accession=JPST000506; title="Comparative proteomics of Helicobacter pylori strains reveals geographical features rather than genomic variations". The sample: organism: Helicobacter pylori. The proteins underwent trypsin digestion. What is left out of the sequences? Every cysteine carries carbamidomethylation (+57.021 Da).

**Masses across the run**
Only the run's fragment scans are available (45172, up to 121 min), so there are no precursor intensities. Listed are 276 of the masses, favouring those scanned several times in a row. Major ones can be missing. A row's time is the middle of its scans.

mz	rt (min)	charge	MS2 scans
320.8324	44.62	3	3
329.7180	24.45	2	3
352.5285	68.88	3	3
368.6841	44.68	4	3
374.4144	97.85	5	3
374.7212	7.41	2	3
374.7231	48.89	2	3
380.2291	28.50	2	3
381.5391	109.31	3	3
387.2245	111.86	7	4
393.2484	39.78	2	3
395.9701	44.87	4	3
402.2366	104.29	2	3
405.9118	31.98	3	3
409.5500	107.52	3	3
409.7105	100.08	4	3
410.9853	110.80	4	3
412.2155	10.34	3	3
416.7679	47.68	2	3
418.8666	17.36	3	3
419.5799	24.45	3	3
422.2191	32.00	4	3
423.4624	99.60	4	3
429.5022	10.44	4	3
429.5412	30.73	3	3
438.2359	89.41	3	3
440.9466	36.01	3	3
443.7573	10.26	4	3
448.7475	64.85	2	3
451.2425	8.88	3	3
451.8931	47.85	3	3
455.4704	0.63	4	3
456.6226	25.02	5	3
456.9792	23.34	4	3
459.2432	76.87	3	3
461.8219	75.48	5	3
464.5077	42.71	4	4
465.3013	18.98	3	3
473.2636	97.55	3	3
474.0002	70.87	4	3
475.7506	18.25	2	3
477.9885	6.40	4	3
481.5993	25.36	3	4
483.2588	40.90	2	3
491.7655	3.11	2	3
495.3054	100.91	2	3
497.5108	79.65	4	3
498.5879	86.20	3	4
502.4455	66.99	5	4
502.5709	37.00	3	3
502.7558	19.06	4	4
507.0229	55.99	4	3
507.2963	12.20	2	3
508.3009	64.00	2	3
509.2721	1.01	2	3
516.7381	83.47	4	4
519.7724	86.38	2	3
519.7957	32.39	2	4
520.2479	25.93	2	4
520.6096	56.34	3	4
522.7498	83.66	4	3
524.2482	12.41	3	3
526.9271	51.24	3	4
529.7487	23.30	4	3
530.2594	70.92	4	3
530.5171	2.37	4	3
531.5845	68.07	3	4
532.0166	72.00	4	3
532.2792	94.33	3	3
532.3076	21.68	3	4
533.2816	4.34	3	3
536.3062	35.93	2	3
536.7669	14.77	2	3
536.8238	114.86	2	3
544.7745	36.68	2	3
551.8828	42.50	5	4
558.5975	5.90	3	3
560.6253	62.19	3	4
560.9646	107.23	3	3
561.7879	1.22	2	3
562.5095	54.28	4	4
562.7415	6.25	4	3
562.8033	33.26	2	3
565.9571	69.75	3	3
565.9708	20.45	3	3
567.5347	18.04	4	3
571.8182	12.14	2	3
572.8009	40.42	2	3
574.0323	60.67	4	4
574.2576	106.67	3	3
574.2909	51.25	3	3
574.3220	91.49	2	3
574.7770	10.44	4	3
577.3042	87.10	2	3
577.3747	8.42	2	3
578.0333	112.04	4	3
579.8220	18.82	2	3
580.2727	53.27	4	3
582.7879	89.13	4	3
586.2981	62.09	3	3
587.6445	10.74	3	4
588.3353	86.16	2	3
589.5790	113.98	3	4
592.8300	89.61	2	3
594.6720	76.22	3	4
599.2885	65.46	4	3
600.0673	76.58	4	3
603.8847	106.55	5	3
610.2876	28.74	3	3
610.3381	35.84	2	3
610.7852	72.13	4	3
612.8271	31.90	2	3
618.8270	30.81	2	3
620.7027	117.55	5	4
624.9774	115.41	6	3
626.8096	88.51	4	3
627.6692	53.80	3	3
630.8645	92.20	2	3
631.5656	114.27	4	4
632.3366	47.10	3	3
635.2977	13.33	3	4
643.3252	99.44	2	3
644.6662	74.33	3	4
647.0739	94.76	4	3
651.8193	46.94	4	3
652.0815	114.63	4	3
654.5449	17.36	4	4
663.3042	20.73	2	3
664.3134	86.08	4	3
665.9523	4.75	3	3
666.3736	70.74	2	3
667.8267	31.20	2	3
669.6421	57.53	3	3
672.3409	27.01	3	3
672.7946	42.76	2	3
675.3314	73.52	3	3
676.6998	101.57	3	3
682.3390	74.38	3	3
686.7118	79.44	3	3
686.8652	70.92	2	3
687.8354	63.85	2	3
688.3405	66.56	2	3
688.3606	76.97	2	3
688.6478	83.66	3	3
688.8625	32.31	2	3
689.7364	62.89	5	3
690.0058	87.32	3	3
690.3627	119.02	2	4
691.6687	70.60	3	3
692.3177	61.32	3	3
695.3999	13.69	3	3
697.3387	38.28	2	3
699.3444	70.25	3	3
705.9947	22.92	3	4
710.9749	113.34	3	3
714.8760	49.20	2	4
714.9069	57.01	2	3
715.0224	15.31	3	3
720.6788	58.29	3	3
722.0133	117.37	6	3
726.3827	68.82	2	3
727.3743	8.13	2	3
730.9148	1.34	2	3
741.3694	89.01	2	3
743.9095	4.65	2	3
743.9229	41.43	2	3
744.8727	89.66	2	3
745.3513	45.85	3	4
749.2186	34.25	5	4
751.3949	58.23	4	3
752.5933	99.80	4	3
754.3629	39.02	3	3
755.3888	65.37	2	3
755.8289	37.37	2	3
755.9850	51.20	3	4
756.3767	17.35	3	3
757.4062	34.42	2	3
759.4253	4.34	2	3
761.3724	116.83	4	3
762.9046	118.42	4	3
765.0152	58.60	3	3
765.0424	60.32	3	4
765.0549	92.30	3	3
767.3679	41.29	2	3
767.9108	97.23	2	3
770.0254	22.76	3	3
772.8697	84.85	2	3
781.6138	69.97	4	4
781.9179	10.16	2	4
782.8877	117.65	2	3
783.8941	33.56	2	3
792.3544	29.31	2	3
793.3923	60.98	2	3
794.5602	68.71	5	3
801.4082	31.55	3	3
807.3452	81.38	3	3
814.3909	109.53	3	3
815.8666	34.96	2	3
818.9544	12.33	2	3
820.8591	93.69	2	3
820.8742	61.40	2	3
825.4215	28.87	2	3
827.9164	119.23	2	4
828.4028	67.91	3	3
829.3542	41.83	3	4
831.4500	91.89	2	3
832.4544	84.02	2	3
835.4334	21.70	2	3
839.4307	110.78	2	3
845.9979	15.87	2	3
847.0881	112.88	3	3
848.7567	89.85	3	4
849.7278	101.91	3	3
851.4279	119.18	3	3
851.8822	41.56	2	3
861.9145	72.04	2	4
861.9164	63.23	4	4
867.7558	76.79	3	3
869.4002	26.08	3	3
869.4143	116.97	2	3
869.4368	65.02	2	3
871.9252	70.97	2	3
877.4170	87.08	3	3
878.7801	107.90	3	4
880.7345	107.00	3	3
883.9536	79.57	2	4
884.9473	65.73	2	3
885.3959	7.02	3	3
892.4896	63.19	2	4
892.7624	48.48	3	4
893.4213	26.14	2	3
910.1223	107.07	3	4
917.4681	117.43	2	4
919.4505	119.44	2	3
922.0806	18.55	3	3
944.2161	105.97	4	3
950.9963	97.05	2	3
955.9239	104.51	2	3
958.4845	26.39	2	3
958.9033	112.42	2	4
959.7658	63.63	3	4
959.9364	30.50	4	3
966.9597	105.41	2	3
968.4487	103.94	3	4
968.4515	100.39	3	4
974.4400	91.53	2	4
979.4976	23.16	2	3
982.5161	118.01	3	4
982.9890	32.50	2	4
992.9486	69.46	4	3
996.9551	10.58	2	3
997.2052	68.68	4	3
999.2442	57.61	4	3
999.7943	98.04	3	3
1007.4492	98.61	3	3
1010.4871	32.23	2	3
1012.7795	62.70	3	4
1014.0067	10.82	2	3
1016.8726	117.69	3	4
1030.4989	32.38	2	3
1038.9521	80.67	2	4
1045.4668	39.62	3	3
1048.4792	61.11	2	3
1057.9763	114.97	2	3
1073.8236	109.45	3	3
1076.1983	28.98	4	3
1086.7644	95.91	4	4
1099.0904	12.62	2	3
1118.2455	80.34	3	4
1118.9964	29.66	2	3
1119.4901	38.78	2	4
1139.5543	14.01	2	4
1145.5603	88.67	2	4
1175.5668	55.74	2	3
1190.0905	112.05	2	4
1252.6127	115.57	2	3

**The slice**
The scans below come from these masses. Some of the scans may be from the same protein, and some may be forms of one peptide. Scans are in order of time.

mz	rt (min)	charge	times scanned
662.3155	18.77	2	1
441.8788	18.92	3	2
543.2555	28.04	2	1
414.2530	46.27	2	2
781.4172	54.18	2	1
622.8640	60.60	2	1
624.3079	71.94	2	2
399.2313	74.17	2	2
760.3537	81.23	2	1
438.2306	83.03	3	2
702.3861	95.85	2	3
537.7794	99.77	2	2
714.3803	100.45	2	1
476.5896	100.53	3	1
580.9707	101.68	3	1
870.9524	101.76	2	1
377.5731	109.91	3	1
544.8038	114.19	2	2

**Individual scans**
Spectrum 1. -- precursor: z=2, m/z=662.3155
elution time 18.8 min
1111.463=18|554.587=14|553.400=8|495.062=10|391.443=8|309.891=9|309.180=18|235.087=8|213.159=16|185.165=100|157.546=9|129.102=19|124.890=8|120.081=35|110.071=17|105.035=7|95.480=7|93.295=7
Likeliest peptide: VISEDFSDHFK
Chance of being right: 60%
Marked peaks: a2 185.165, Imm-F 120.081, y1-H2O 129.102, y9 1111.463, Imm-H 110.071, b2 213.159

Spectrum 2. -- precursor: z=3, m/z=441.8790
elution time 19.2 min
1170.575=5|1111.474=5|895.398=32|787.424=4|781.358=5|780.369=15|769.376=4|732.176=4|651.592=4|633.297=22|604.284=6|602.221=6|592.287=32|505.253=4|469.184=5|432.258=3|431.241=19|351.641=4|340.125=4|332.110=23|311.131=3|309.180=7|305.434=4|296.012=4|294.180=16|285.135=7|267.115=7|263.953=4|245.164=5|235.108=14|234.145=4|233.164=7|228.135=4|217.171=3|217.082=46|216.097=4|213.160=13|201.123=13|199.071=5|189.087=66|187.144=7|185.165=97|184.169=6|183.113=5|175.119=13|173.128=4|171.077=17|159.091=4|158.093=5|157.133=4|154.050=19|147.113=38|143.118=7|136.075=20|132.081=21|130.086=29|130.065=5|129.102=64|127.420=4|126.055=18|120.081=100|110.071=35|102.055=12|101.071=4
Likeliest peptide: VISEDFSDHFK
Chance of being right: 99%
Marked peaks: Imm-F 120.081, a2 185.165, int SE-CO 189.087, y1-H2O 129.102, int SE 217.082, y1 147.113, Imm-H 110.071, y7 895.398, y1-NH3 130.086, int SED 332.110, y5 633.297, y3 431.241, y2 294.180, y6 780.369, int FS 235.108, b2 213.160, int IS 201.123, Imm-E 102.055, int HF 285.135, int IS-H2O 183.113, int SE-H2O 199.071, y9 1111.474, int SDH 340.125, int IS-CO 173.128

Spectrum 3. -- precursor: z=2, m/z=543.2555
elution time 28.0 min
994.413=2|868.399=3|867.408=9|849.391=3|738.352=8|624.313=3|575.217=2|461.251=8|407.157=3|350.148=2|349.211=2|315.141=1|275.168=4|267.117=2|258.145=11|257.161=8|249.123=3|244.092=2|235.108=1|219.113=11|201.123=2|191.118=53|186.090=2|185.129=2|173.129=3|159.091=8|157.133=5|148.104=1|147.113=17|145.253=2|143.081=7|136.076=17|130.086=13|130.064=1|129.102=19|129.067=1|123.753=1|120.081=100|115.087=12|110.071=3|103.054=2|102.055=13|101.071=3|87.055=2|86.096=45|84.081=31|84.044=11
Likeliest peptide: AFENYWQK
Chance of being right: 99%
Marked peaks: Imm-F 120.081, a2 191.118, Imm-K-NH3 84.081, y1-H2O 129.102, Imm-Y 136.076, y1 147.113, y1-NH3 130.086, Imm-E 102.055, Imm-E-H2O 84.044, b2 219.113, y2-NH3 258.145, y6 867.408, Imm-W 159.091, y5 738.352, y3 461.251, y2-H2O 257.161, y2 275.168, Imm-Q 101.071, int ENY 407.157, y6-H2O 849.391, y4 624.313, int EN 244.092, int YW 350.148, Imm-N 87.055

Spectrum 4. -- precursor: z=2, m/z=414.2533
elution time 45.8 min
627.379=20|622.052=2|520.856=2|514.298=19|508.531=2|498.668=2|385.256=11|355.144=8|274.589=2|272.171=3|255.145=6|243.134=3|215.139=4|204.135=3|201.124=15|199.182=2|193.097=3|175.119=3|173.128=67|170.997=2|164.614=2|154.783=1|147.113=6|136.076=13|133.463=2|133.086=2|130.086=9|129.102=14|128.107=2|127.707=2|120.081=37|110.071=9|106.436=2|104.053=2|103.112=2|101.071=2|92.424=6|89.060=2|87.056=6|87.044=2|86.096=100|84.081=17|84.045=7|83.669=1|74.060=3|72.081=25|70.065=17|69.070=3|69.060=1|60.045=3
Likeliest peptide: SLLELPR
Chance of being right: 99%
Marked peaks: Imm-L/I 86.096, a2 173.128, y5 627.379, y4 514.298, Imm-P 70.065, b2 201.124, y3 385.256, Imm-E-H2O 84.045, y2-NH3 255.145, int LE-CO 215.139, y2 272.171, a1 60.045, int LE 243.134, y1 175.119

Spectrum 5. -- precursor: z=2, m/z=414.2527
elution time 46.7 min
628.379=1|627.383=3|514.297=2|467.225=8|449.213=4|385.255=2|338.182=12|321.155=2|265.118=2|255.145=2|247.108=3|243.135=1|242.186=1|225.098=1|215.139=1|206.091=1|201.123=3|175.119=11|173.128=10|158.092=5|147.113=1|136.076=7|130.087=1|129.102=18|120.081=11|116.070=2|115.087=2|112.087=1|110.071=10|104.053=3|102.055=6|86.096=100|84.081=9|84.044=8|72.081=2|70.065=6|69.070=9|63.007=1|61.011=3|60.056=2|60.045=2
Same precursor as scan 4. The peaks in common include that scan's b2, y1, y3, y4 and y5.
Likeliest peptide: SLLELPR
Chance of being right: 95%
Marked peaks: Imm-L/I 86.096, y1 175.119, a2 173.128, Imm-E-H2O 84.044, Imm-P 70.065, Imm-E 102.055, y1-NH3 158.092, b2 201.123, y5 627.383, y4 514.297, y3 385.255, y2-NH3 255.145, a1 60.045, Imm-R-NH3 112.087, int LE-CO 215.139, int LE 243.135

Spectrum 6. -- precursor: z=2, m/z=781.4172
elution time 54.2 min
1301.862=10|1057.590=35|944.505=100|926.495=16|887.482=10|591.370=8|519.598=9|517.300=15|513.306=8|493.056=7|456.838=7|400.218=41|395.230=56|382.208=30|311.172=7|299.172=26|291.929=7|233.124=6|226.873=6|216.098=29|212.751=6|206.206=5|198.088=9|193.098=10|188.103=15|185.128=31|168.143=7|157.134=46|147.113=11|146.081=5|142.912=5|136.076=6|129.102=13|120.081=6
Likeliest peptide: unidentified

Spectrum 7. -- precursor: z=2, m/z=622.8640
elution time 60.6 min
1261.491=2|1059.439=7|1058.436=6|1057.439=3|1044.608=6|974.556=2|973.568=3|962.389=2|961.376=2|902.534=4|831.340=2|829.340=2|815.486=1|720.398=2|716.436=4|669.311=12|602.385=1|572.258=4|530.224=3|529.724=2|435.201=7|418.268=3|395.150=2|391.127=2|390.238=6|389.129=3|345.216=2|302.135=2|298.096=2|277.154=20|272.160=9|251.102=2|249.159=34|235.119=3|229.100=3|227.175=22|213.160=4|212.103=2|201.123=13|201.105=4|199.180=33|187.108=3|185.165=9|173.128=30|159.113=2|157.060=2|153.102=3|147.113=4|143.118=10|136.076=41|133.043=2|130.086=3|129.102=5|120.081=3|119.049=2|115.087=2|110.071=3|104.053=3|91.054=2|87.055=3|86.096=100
Likeliest peptide: SIAASVNALSLAK
Chance of being right: 99%
Marked peaks: Imm-L/I 86.096, a2 173.128, b2 201.123, b3 272.160, y11 1044.608, y1-H2O 129.102, y9 902.534, y1 147.113, y7 716.436, y10 973.568, Imm-N 87.055, y4 418.268, y1-NH3 130.086, y6 602.385, y8 815.486

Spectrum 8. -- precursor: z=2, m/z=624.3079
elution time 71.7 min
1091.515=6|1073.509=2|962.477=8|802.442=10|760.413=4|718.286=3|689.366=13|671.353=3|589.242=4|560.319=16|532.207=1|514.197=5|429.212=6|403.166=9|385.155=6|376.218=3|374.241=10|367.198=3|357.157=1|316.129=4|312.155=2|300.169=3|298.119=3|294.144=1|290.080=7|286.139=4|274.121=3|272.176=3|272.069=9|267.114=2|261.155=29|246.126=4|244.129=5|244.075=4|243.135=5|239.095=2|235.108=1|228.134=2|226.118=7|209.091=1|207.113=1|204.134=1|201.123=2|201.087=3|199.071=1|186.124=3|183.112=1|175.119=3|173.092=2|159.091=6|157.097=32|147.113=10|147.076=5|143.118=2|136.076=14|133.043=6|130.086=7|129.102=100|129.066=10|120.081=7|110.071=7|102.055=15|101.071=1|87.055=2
Likeliest peptide: GVECLEWINK
Chance of being right: 99%
Marked peaks: a2 129.102, b2 157.097, y2 261.155, y4 560.319, Imm-E 102.055, y5 689.366, y6 802.442, y1 147.113, y3 374.241, int EC-H2O 272.069, int ECL 403.166, y7 962.477, int EC 290.080, y1-NH3 130.086, y8 1091.515, int ECL-H2O 385.155, Imm-W 159.091, Imm-C(cam) 133.043, int LEW 429.212, y2-NH3 244.129, int LE 243.135, int EW 316.129, b3 286.139, int CL-CO 246.126, int CLEW 589.242, int CL 274.121, int WI-CO 272.176, int WI 300.169, y5-H2O 671.353, int EW-H2O 298.119, int IN 228.134, y8-H2O 1073.509, Imm-N 87.055, int ECLE 532.207

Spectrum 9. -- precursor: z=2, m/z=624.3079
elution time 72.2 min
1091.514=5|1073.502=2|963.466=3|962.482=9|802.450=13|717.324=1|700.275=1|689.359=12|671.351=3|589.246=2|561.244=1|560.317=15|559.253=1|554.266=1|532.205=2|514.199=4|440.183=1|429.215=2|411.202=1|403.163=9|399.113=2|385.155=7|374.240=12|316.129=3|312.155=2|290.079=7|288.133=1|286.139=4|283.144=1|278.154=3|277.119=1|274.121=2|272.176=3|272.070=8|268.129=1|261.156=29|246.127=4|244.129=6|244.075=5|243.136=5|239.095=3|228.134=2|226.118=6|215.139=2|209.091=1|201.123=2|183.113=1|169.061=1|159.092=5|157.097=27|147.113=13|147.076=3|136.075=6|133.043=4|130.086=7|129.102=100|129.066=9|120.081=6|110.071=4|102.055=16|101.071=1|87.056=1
The same precursor as scan 8. The peaks in common include scan 8's y1, y2, y3, y4, y5, y6, y7 and y8.
Likeliest peptide: GVECLEWINK
Chance of being right: 99%
Marked peaks: a2 129.102, y2 261.156, b2 157.097, Imm-E 102.055, y4 560.317, y1 147.113, y6 802.450, y3 374.240, y5 689.359, y7 962.482, int ECL 403.163, int EC-H2O 272.070, int EC 290.079, int ECL-H2O 385.155, y1-NH3 130.086, y2-NH3 244.129, y8 1091.514, int LE 243.136, Imm-W 159.092, b3 286.139, Imm-C(cam) 133.043, int CL-CO 246.127, y5-H2O 671.351, int EW 316.129, int ECLE 532.205, int CL 274.121, int LEW 429.215, y8-H2O 1073.502, int IN 228.134, int LE-CO 215.139, int CLEW 589.246, Imm-N 87.056, int LEW-H2O 411.202, b3-H2O 268.129, int EW-CO 288.133, b5 559.253

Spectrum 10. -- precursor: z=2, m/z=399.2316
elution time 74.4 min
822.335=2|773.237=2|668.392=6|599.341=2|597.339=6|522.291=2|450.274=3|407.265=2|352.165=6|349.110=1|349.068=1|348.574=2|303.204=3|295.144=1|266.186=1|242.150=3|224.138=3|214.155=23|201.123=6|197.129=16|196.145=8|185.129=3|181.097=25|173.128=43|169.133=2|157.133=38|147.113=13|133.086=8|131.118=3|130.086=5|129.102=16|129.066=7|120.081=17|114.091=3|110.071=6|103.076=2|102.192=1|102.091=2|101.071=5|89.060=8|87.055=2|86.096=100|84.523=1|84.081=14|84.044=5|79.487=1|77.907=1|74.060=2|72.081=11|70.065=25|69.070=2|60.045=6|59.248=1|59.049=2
Likeliest peptide: SLFFGVK
Chance of being right: 45%
Marked peaks: Imm-L/I 86.096, a2 173.128, Imm-F 120.081, y1-H2O 129.102, Imm-K-NH3 84.081, y1 147.113, Imm-V 72.081, a1 60.045, b2 201.123, int FFG 352.165, y5 597.339, y1-NH3 130.086, y4 450.274, y3 303.204, int FF 295.144

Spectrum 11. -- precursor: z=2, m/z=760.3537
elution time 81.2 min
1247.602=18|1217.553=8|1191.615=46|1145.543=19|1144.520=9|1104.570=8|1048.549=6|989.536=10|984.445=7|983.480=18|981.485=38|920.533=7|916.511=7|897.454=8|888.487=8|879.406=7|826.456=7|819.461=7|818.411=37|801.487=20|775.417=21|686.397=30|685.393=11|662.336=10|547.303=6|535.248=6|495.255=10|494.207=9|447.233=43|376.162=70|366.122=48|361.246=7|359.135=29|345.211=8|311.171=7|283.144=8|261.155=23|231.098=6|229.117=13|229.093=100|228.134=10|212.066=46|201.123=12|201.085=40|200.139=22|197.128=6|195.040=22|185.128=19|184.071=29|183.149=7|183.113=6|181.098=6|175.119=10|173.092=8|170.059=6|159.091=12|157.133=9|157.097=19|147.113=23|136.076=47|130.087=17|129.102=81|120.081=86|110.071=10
Likeliest peptide: NNFYYGGSGIWNK
Chance of being right: 99%
Marked peaks: b2 229.093, Imm-F 120.081, y1-H2O 129.102, b3 376.162, Imm-Y 136.076, b2-NH3 212.066, y3 447.233, y9 981.485, y8 818.411, b3-NH3 359.135, y1 147.113, y2 261.155, y1-NH3 130.087, Imm-W 159.091

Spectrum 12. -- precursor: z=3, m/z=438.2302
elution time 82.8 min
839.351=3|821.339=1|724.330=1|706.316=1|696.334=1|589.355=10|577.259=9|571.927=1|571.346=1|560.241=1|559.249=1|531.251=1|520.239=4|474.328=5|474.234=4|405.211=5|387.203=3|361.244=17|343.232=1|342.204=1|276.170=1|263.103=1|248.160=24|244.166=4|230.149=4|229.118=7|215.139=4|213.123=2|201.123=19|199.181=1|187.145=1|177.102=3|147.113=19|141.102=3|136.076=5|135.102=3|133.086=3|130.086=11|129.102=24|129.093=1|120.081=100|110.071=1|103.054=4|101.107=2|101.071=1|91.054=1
Likeliest peptide: KFEDGFDILTK
Chance of being right: 99%
Marked peaks: Imm-F 120.081, y1-H2O 129.102, y2 248.160, int DI-CO 201.123, y1 147.113, y3 361.244, y1-NH3 130.086, y5 589.355, b5 577.259, int DI 229.118, y4 474.328, b3 405.211, y2-H2O 230.149, int LT 215.139, b4 520.239, b7 839.351, b3-H2O 387.203, a1 101.107, int DIL 342.204, b6-H2O 706.316, y3-H2O 343.232, b5-H2O 559.249, int FD 263.103, int LT-CO 187.145, y5-H2O 571.346, b6 724.330, b7-H2O 821.339, b2 276.170, a6 696.334

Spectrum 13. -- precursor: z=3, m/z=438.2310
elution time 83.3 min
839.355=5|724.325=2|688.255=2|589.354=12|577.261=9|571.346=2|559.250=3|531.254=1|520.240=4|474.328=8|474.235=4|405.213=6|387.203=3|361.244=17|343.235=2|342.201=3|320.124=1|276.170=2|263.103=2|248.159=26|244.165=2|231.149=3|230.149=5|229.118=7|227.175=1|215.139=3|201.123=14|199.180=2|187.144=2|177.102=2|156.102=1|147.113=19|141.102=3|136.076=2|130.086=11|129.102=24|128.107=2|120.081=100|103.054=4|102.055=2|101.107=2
Same precursor as scan 12. The peaks in common include scan 12's b5, b6, b7, y1, y2, y3, y4 and y5.
Likeliest peptide: KFEDGFDILTK
Chance of being right: 99%
Marked peaks: Imm-F 120.081, y2 248.159, y1-H2O 129.102, y1 147.113, y3 361.244, int DI-CO 201.123, y5 589.354, y1-NH3 130.086, b5 577.261, y4 474.328, int DI 229.118, b3 405.213, b7 839.355, y2-H2O 230.149, b4 520.240, int LT 215.139, int DIL 342.201, b5-H2O 559.250, b3-H2O 387.203, int IL-CO 199.180, Imm-E 102.055, b2 276.170, y3-H2O 343.235, int LT-CO 187.144, a1 101.107, y5-H2O 571.346, b6 724.325, int FD 263.103, int IL 227.175, int DGF 320.124

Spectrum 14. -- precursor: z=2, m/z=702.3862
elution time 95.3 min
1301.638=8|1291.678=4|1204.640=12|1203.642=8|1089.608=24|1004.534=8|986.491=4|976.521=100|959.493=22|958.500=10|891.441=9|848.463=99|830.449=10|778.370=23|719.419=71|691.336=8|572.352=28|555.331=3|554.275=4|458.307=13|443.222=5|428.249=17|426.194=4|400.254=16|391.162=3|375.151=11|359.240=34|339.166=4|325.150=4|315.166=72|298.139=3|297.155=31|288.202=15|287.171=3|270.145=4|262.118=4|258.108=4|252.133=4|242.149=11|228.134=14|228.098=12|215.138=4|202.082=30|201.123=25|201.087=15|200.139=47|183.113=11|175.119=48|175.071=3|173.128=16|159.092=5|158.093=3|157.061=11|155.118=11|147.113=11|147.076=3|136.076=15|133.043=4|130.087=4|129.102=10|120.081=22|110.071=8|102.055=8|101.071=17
Likeliest peptide: LSNLQEFNVALR
Chance of being right: 99%
Marked peaks: y8 976.521, y7 848.463, b3 315.166, y6 719.419, y1 175.119, int NL-CO 200.139, y3 359.240, b3-H2O 297.155, int SN 202.082, y5 572.352, b2 201.123, y9 1089.608, Imm-F 120.081, y8-NH3 959.493, b4 428.249, Imm-Q 101.071, a2 173.128, a4 400.254, y2 288.202, int NL 228.134, y4 458.307, y10 isotope 1204.640, b2-H2O 183.113, int LQ 242.149, y7-H2O 830.449, y10 1203.642, Imm-E 102.055, int SNLQ 443.222, int QE 258.108, int FN 262.118, y1-NH3 158.093, int EFN 391.162, a3 287.171, b3-NH3 298.139
Likely interfering peptide: SSAEILACANSLISHNQHR (3+, m/z 703.35): b2 175.071, b4 375.151, y4 554.275, y5 691.336, y6 778.370, y8 1004.534

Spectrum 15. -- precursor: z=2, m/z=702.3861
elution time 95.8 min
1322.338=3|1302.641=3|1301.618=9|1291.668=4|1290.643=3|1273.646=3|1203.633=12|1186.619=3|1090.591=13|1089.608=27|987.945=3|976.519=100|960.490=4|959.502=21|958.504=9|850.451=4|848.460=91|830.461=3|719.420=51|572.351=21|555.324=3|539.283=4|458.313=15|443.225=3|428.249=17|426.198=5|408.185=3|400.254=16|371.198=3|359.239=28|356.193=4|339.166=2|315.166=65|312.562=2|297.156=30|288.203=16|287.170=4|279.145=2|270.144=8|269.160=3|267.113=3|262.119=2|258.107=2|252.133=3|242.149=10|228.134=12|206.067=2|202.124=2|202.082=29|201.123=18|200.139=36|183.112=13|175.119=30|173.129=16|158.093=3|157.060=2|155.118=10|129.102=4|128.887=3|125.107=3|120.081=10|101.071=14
The same precursor as scan 14. Recurring here: scan 14's y2, y3, y4, y5, y6, y7, y8 and y9.
Likeliest peptide: LSNLQEFNVALR
Chance of being right: 99%
Marked peaks: y8 976.519, y7 848.460, b3 315.166, y6 719.420, int NL-CO 200.139, y1 175.119, b3-H2O 297.156, int SN 202.082, y3 359.239, y9 1089.608, y8-NH3 959.502, y5 572.351, b2 201.123, b4 428.249, a2 173.129, y2 288.203, a4 400.254, y4 458.313, Imm-Q 101.071, b2-H2O 183.112, int NL 228.134, int LQ 242.149, Imm-F 120.081, y8-H2O 958.504, b5-NH3 539.283, int NLQ 356.193, a3 287.170, int SNLQ 443.225, y1-NH3 158.093, y10-NH3 1186.619, y5-NH3 555.324, y11-NH3 1273.646, int FN 262.119, int QE 258.107

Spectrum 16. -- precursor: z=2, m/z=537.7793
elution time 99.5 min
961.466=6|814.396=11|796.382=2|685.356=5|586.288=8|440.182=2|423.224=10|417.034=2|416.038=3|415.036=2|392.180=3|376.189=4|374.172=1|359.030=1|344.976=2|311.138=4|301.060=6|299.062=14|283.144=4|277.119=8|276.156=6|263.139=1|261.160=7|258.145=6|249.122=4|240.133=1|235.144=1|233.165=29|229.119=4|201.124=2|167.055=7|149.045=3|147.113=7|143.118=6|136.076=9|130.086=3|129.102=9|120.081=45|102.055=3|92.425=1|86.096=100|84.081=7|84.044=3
Likeliest peptide: IFEVYFEK
Chance of being right: 99%
Marked peaks: Imm-L/I 86.096, Imm-F 120.081, a2 233.165, y6 814.396, y3 423.224, y1-H2O 129.102, Imm-Y 136.076, y4 586.288, int FE 277.119, y1 147.113, b2 261.160, Imm-K-NH3 84.081, y2 276.156, y7 961.466, y2-H2O 258.145, y5 685.356, int EV 229.119, int YF 311.138, int FE-CO 249.122, int YF-CO 283.144, int FEV 376.189, y1-NH3 130.086, int EVY 392.180, Imm-E-H2O 84.044, Imm-E 102.055, int YFE 440.182, y6-H2O 796.382, int EV-CO 201.124, int EVY-H2O 374.172, int VY-CO 235.144, int VY 263.139

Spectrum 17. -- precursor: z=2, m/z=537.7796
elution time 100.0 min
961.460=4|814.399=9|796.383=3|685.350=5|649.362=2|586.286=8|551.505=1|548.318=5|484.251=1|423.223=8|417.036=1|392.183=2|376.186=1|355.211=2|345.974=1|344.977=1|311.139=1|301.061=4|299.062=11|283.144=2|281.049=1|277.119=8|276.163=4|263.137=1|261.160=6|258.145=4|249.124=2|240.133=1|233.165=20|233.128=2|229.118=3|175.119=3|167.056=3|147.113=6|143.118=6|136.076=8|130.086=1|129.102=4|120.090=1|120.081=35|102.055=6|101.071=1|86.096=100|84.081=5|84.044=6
Same precursor as scan 16. The peaks in common include that scan's b2, y1, y3, y4, y5, y6 and y7.
Likeliest peptide: IFEVYFEK
Chance of being right: 99%
Marked peaks: Imm-L/I 86.096, Imm-F 120.081, a2 233.165, y6 814.399, int FE 277.119, y3 423.223, Imm-Y 136.076, y4 586.286, Imm-E 102.055, b2 261.160, Imm-E-H2O 84.044, y1 147.113, Imm-K-NH3 84.081, y5 685.350, y7 961.460, y1-H2O 129.102, y2-H2O 258.145, int EV 229.118, y6-H2O 796.383, int YF-CO 283.144, int FE-CO 249.124, int EVY 392.183, y1-NH3 130.086, int FEV 376.186, int YF 311.139, int VY 263.137

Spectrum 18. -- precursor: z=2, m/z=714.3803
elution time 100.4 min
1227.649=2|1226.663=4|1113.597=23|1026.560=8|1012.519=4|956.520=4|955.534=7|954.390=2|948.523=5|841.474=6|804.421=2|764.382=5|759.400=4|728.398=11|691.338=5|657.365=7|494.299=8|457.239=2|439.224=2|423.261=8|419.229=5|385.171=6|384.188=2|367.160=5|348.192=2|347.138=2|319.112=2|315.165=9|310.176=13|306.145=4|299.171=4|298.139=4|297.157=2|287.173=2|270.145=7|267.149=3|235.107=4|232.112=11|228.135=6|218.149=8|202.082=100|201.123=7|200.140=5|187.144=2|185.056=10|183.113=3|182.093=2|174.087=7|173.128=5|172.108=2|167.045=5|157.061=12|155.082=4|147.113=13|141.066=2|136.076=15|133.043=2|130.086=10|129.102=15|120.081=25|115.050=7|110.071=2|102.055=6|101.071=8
Likeliest peptide: SNISANLAYALYK
Chance of being right: 99%
Marked peaks: b2 202.082, y10 1113.597, y1-H2O 129.102, Imm-Y 136.076, y1 147.113, y2 310.176, y6 728.398, b2-NH3 185.056, y1-NH3 130.086, b3 315.165, y3 423.261, y9 1026.560, y4 494.299, y8 955.534, y5 657.365, int IS 201.123, a2 174.087, int NI 228.135, y7 841.474, b4-NH3 385.171, int NI-CO 200.140, int LAYA 419.229, int IS-CO 173.128, int AYA 306.145, int AY 235.107, b3-NH3 298.139, int ANL 299.171, y11 1226.663, int IS-H2O 183.113, b3-H2O 297.157, a3 287.173, int LAY 348.192, b4-H2O 384.188

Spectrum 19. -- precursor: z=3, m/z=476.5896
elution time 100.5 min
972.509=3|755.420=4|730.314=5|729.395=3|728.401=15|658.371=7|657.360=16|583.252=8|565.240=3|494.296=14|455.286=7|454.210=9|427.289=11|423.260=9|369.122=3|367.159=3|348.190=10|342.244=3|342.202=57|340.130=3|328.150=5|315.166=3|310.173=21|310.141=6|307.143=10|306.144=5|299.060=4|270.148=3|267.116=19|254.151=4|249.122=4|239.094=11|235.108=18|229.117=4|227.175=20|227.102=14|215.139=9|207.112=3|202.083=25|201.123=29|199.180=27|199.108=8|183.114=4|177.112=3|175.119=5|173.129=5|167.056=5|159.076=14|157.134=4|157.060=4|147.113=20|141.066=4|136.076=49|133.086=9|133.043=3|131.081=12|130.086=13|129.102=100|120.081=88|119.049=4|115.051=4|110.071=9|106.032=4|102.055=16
The same neutral mass as scan 18, at another charge and at about the same time. Shared peaks include that scan's b2, b3, y1, y2, y3, y4, y5 and y6.
Likeliest peptide: SNISANLAYALYK
Chance of being right: 99%
Marked peaks: y1-H2O 129.102, Imm-Y 136.076, b2 202.083, y2 310.173, y1 147.113, y5 657.360, y6 728.401, y4 494.296, y1-NH3 130.086, int LAY 348.190, y3 423.260, int AYA 306.144, b3 315.166

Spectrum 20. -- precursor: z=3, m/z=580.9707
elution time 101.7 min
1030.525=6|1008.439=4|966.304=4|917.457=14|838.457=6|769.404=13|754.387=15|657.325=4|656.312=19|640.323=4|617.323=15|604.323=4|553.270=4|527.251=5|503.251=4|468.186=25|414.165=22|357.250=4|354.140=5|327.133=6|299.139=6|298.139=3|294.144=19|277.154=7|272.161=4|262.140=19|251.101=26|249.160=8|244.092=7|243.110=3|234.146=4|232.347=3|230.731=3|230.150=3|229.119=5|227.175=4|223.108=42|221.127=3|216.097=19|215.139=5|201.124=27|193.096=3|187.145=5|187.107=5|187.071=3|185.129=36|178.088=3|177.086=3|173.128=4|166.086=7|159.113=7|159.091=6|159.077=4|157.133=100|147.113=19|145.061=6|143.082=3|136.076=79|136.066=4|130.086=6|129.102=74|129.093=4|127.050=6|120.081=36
Likeliest peptide: ALSYYLLYHGANLKD
Chance of being right: 99%
Marked peaks: a2 157.133, Imm-Y 136.076, b2 185.129, int SYY 414.165, y2 262.140, y7 754.387, y6 617.323, y8 917.457, y9 1030.525, int LSYY 527.251, b3 272.161, int GAN 243.110

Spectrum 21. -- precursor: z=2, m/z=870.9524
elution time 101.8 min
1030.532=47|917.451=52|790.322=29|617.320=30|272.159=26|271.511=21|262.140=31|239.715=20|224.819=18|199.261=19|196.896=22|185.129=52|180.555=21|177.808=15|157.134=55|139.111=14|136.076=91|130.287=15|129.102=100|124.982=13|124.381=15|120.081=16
The same neutral mass as scan 20, in a different charge state and at about the same time. Recurring here: that scan's b2, b3, y2, y6, y8 and y9.
Likeliest peptide: ALSYYLLYHGANLKD
Chance of being right: 90%
Marked peaks: Imm-Y 136.076, a2 157.134, b2 185.129, y8 917.451, y9 1030.532, y2 262.140, y6 617.320, b3 272.159

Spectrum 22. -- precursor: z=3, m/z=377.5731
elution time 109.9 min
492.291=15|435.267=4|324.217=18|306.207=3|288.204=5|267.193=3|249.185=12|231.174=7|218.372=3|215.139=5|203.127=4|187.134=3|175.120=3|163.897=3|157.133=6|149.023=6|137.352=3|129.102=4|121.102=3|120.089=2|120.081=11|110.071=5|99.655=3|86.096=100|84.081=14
Likeliest peptide: KLGLNLGFLR
Chance of being right: 75%
Marked peaks: Imm-L/I 86.096, y4 492.291, Imm-K-NH3 84.081, Imm-F 120.081, y2 288.204, y3 435.267, y1 175.120

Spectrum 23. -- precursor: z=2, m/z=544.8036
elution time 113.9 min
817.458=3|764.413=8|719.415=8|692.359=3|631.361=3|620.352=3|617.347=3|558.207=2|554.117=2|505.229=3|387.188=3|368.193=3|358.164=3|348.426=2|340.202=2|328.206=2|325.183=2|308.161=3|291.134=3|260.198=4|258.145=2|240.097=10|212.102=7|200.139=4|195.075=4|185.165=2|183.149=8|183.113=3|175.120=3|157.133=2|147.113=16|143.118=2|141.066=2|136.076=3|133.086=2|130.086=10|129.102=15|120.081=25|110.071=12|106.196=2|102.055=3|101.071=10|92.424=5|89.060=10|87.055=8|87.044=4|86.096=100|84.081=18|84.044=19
Likeliest peptide: NPIFDEIIK
Chance of being right: 75%
Marked peaks: Imm-L/I 86.096, Imm-F 120.081, Imm-E-H2O 84.044, Imm-K-NH3 84.081, y1 147.113, y1-H2O 129.102, y1-NH3 130.086, a1 87.055, y6 764.413, b2 212.102, b2-NH3 195.075, y2 260.198, b3-NH3 308.161, Imm-E 102.055, int IFDE 505.229, y5 617.347, b3 325.183

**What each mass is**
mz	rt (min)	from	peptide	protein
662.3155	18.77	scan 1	VISEDFSDHFK (uncertain)	Alpha/beta hydrolase (A0AB37V2P7), if the peptide is right
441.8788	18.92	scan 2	VISEDFSDHFK	Alpha/beta hydrolase (A0AB37V2P7)
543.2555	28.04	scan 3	AFENYWQK	hrcA
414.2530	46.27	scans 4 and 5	SLLELPR	rnr
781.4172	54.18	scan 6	unknown	-
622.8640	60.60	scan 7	SIAASVNALSLAK	a variant or close relative of hrcA
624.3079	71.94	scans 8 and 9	GVECLEWINK	corA
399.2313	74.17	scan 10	SLFFGVK (only a guess)	rnr, if the peptide is right
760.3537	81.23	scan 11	NNFYYGGSGIWNK	LTA synthase family protein (A0A7K1P0G2)
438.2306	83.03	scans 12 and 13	KFEDGFDILTK	corA
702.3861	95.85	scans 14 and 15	LSNLQEFNVALR	corA
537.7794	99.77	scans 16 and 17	IFEVYFEK	corA
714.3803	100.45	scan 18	SNISANLAYALYK	ylxH
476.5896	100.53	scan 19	SNISANLAYALYK	ylxH
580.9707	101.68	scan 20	ALSYYLLYHGANLKD	LTA synthase family protein (A0A7K1P0G2)
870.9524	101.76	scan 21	ALSYYLLYHGANLKD	LTA synthase family protein (A0A7K1P0G2)
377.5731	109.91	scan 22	KLGLNLGFLR (uncertain)	Alpha/beta hydrolase (A0AB37V2P7), if the peptide is right
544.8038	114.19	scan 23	NPIFDEIIK (uncertain)	LTA synthase family protein (A0A7K1P0G2), if the peptide is right

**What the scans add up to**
- Scans 3 and 7: 2 peptides of Heat-inducible transcription repressor HrcA (hrcA, O24933) or of its close relatives.
- Scans 8, 9, 12, 13, 14, 15, 16 and 17: 4 peptides of Magnesium transport protein CorA (corA, Q9ZJP2). These scans cover residues 128-156 and 180-191 of its 318 residues.
- Scans 11, 20 and 21: 2 peptides of LTA synthase family protein (F7218_04850, A0A7K1P0G2). These scans cover residues 385-397 and 661-675 of its 675 residues. Scan 23 may belong here too.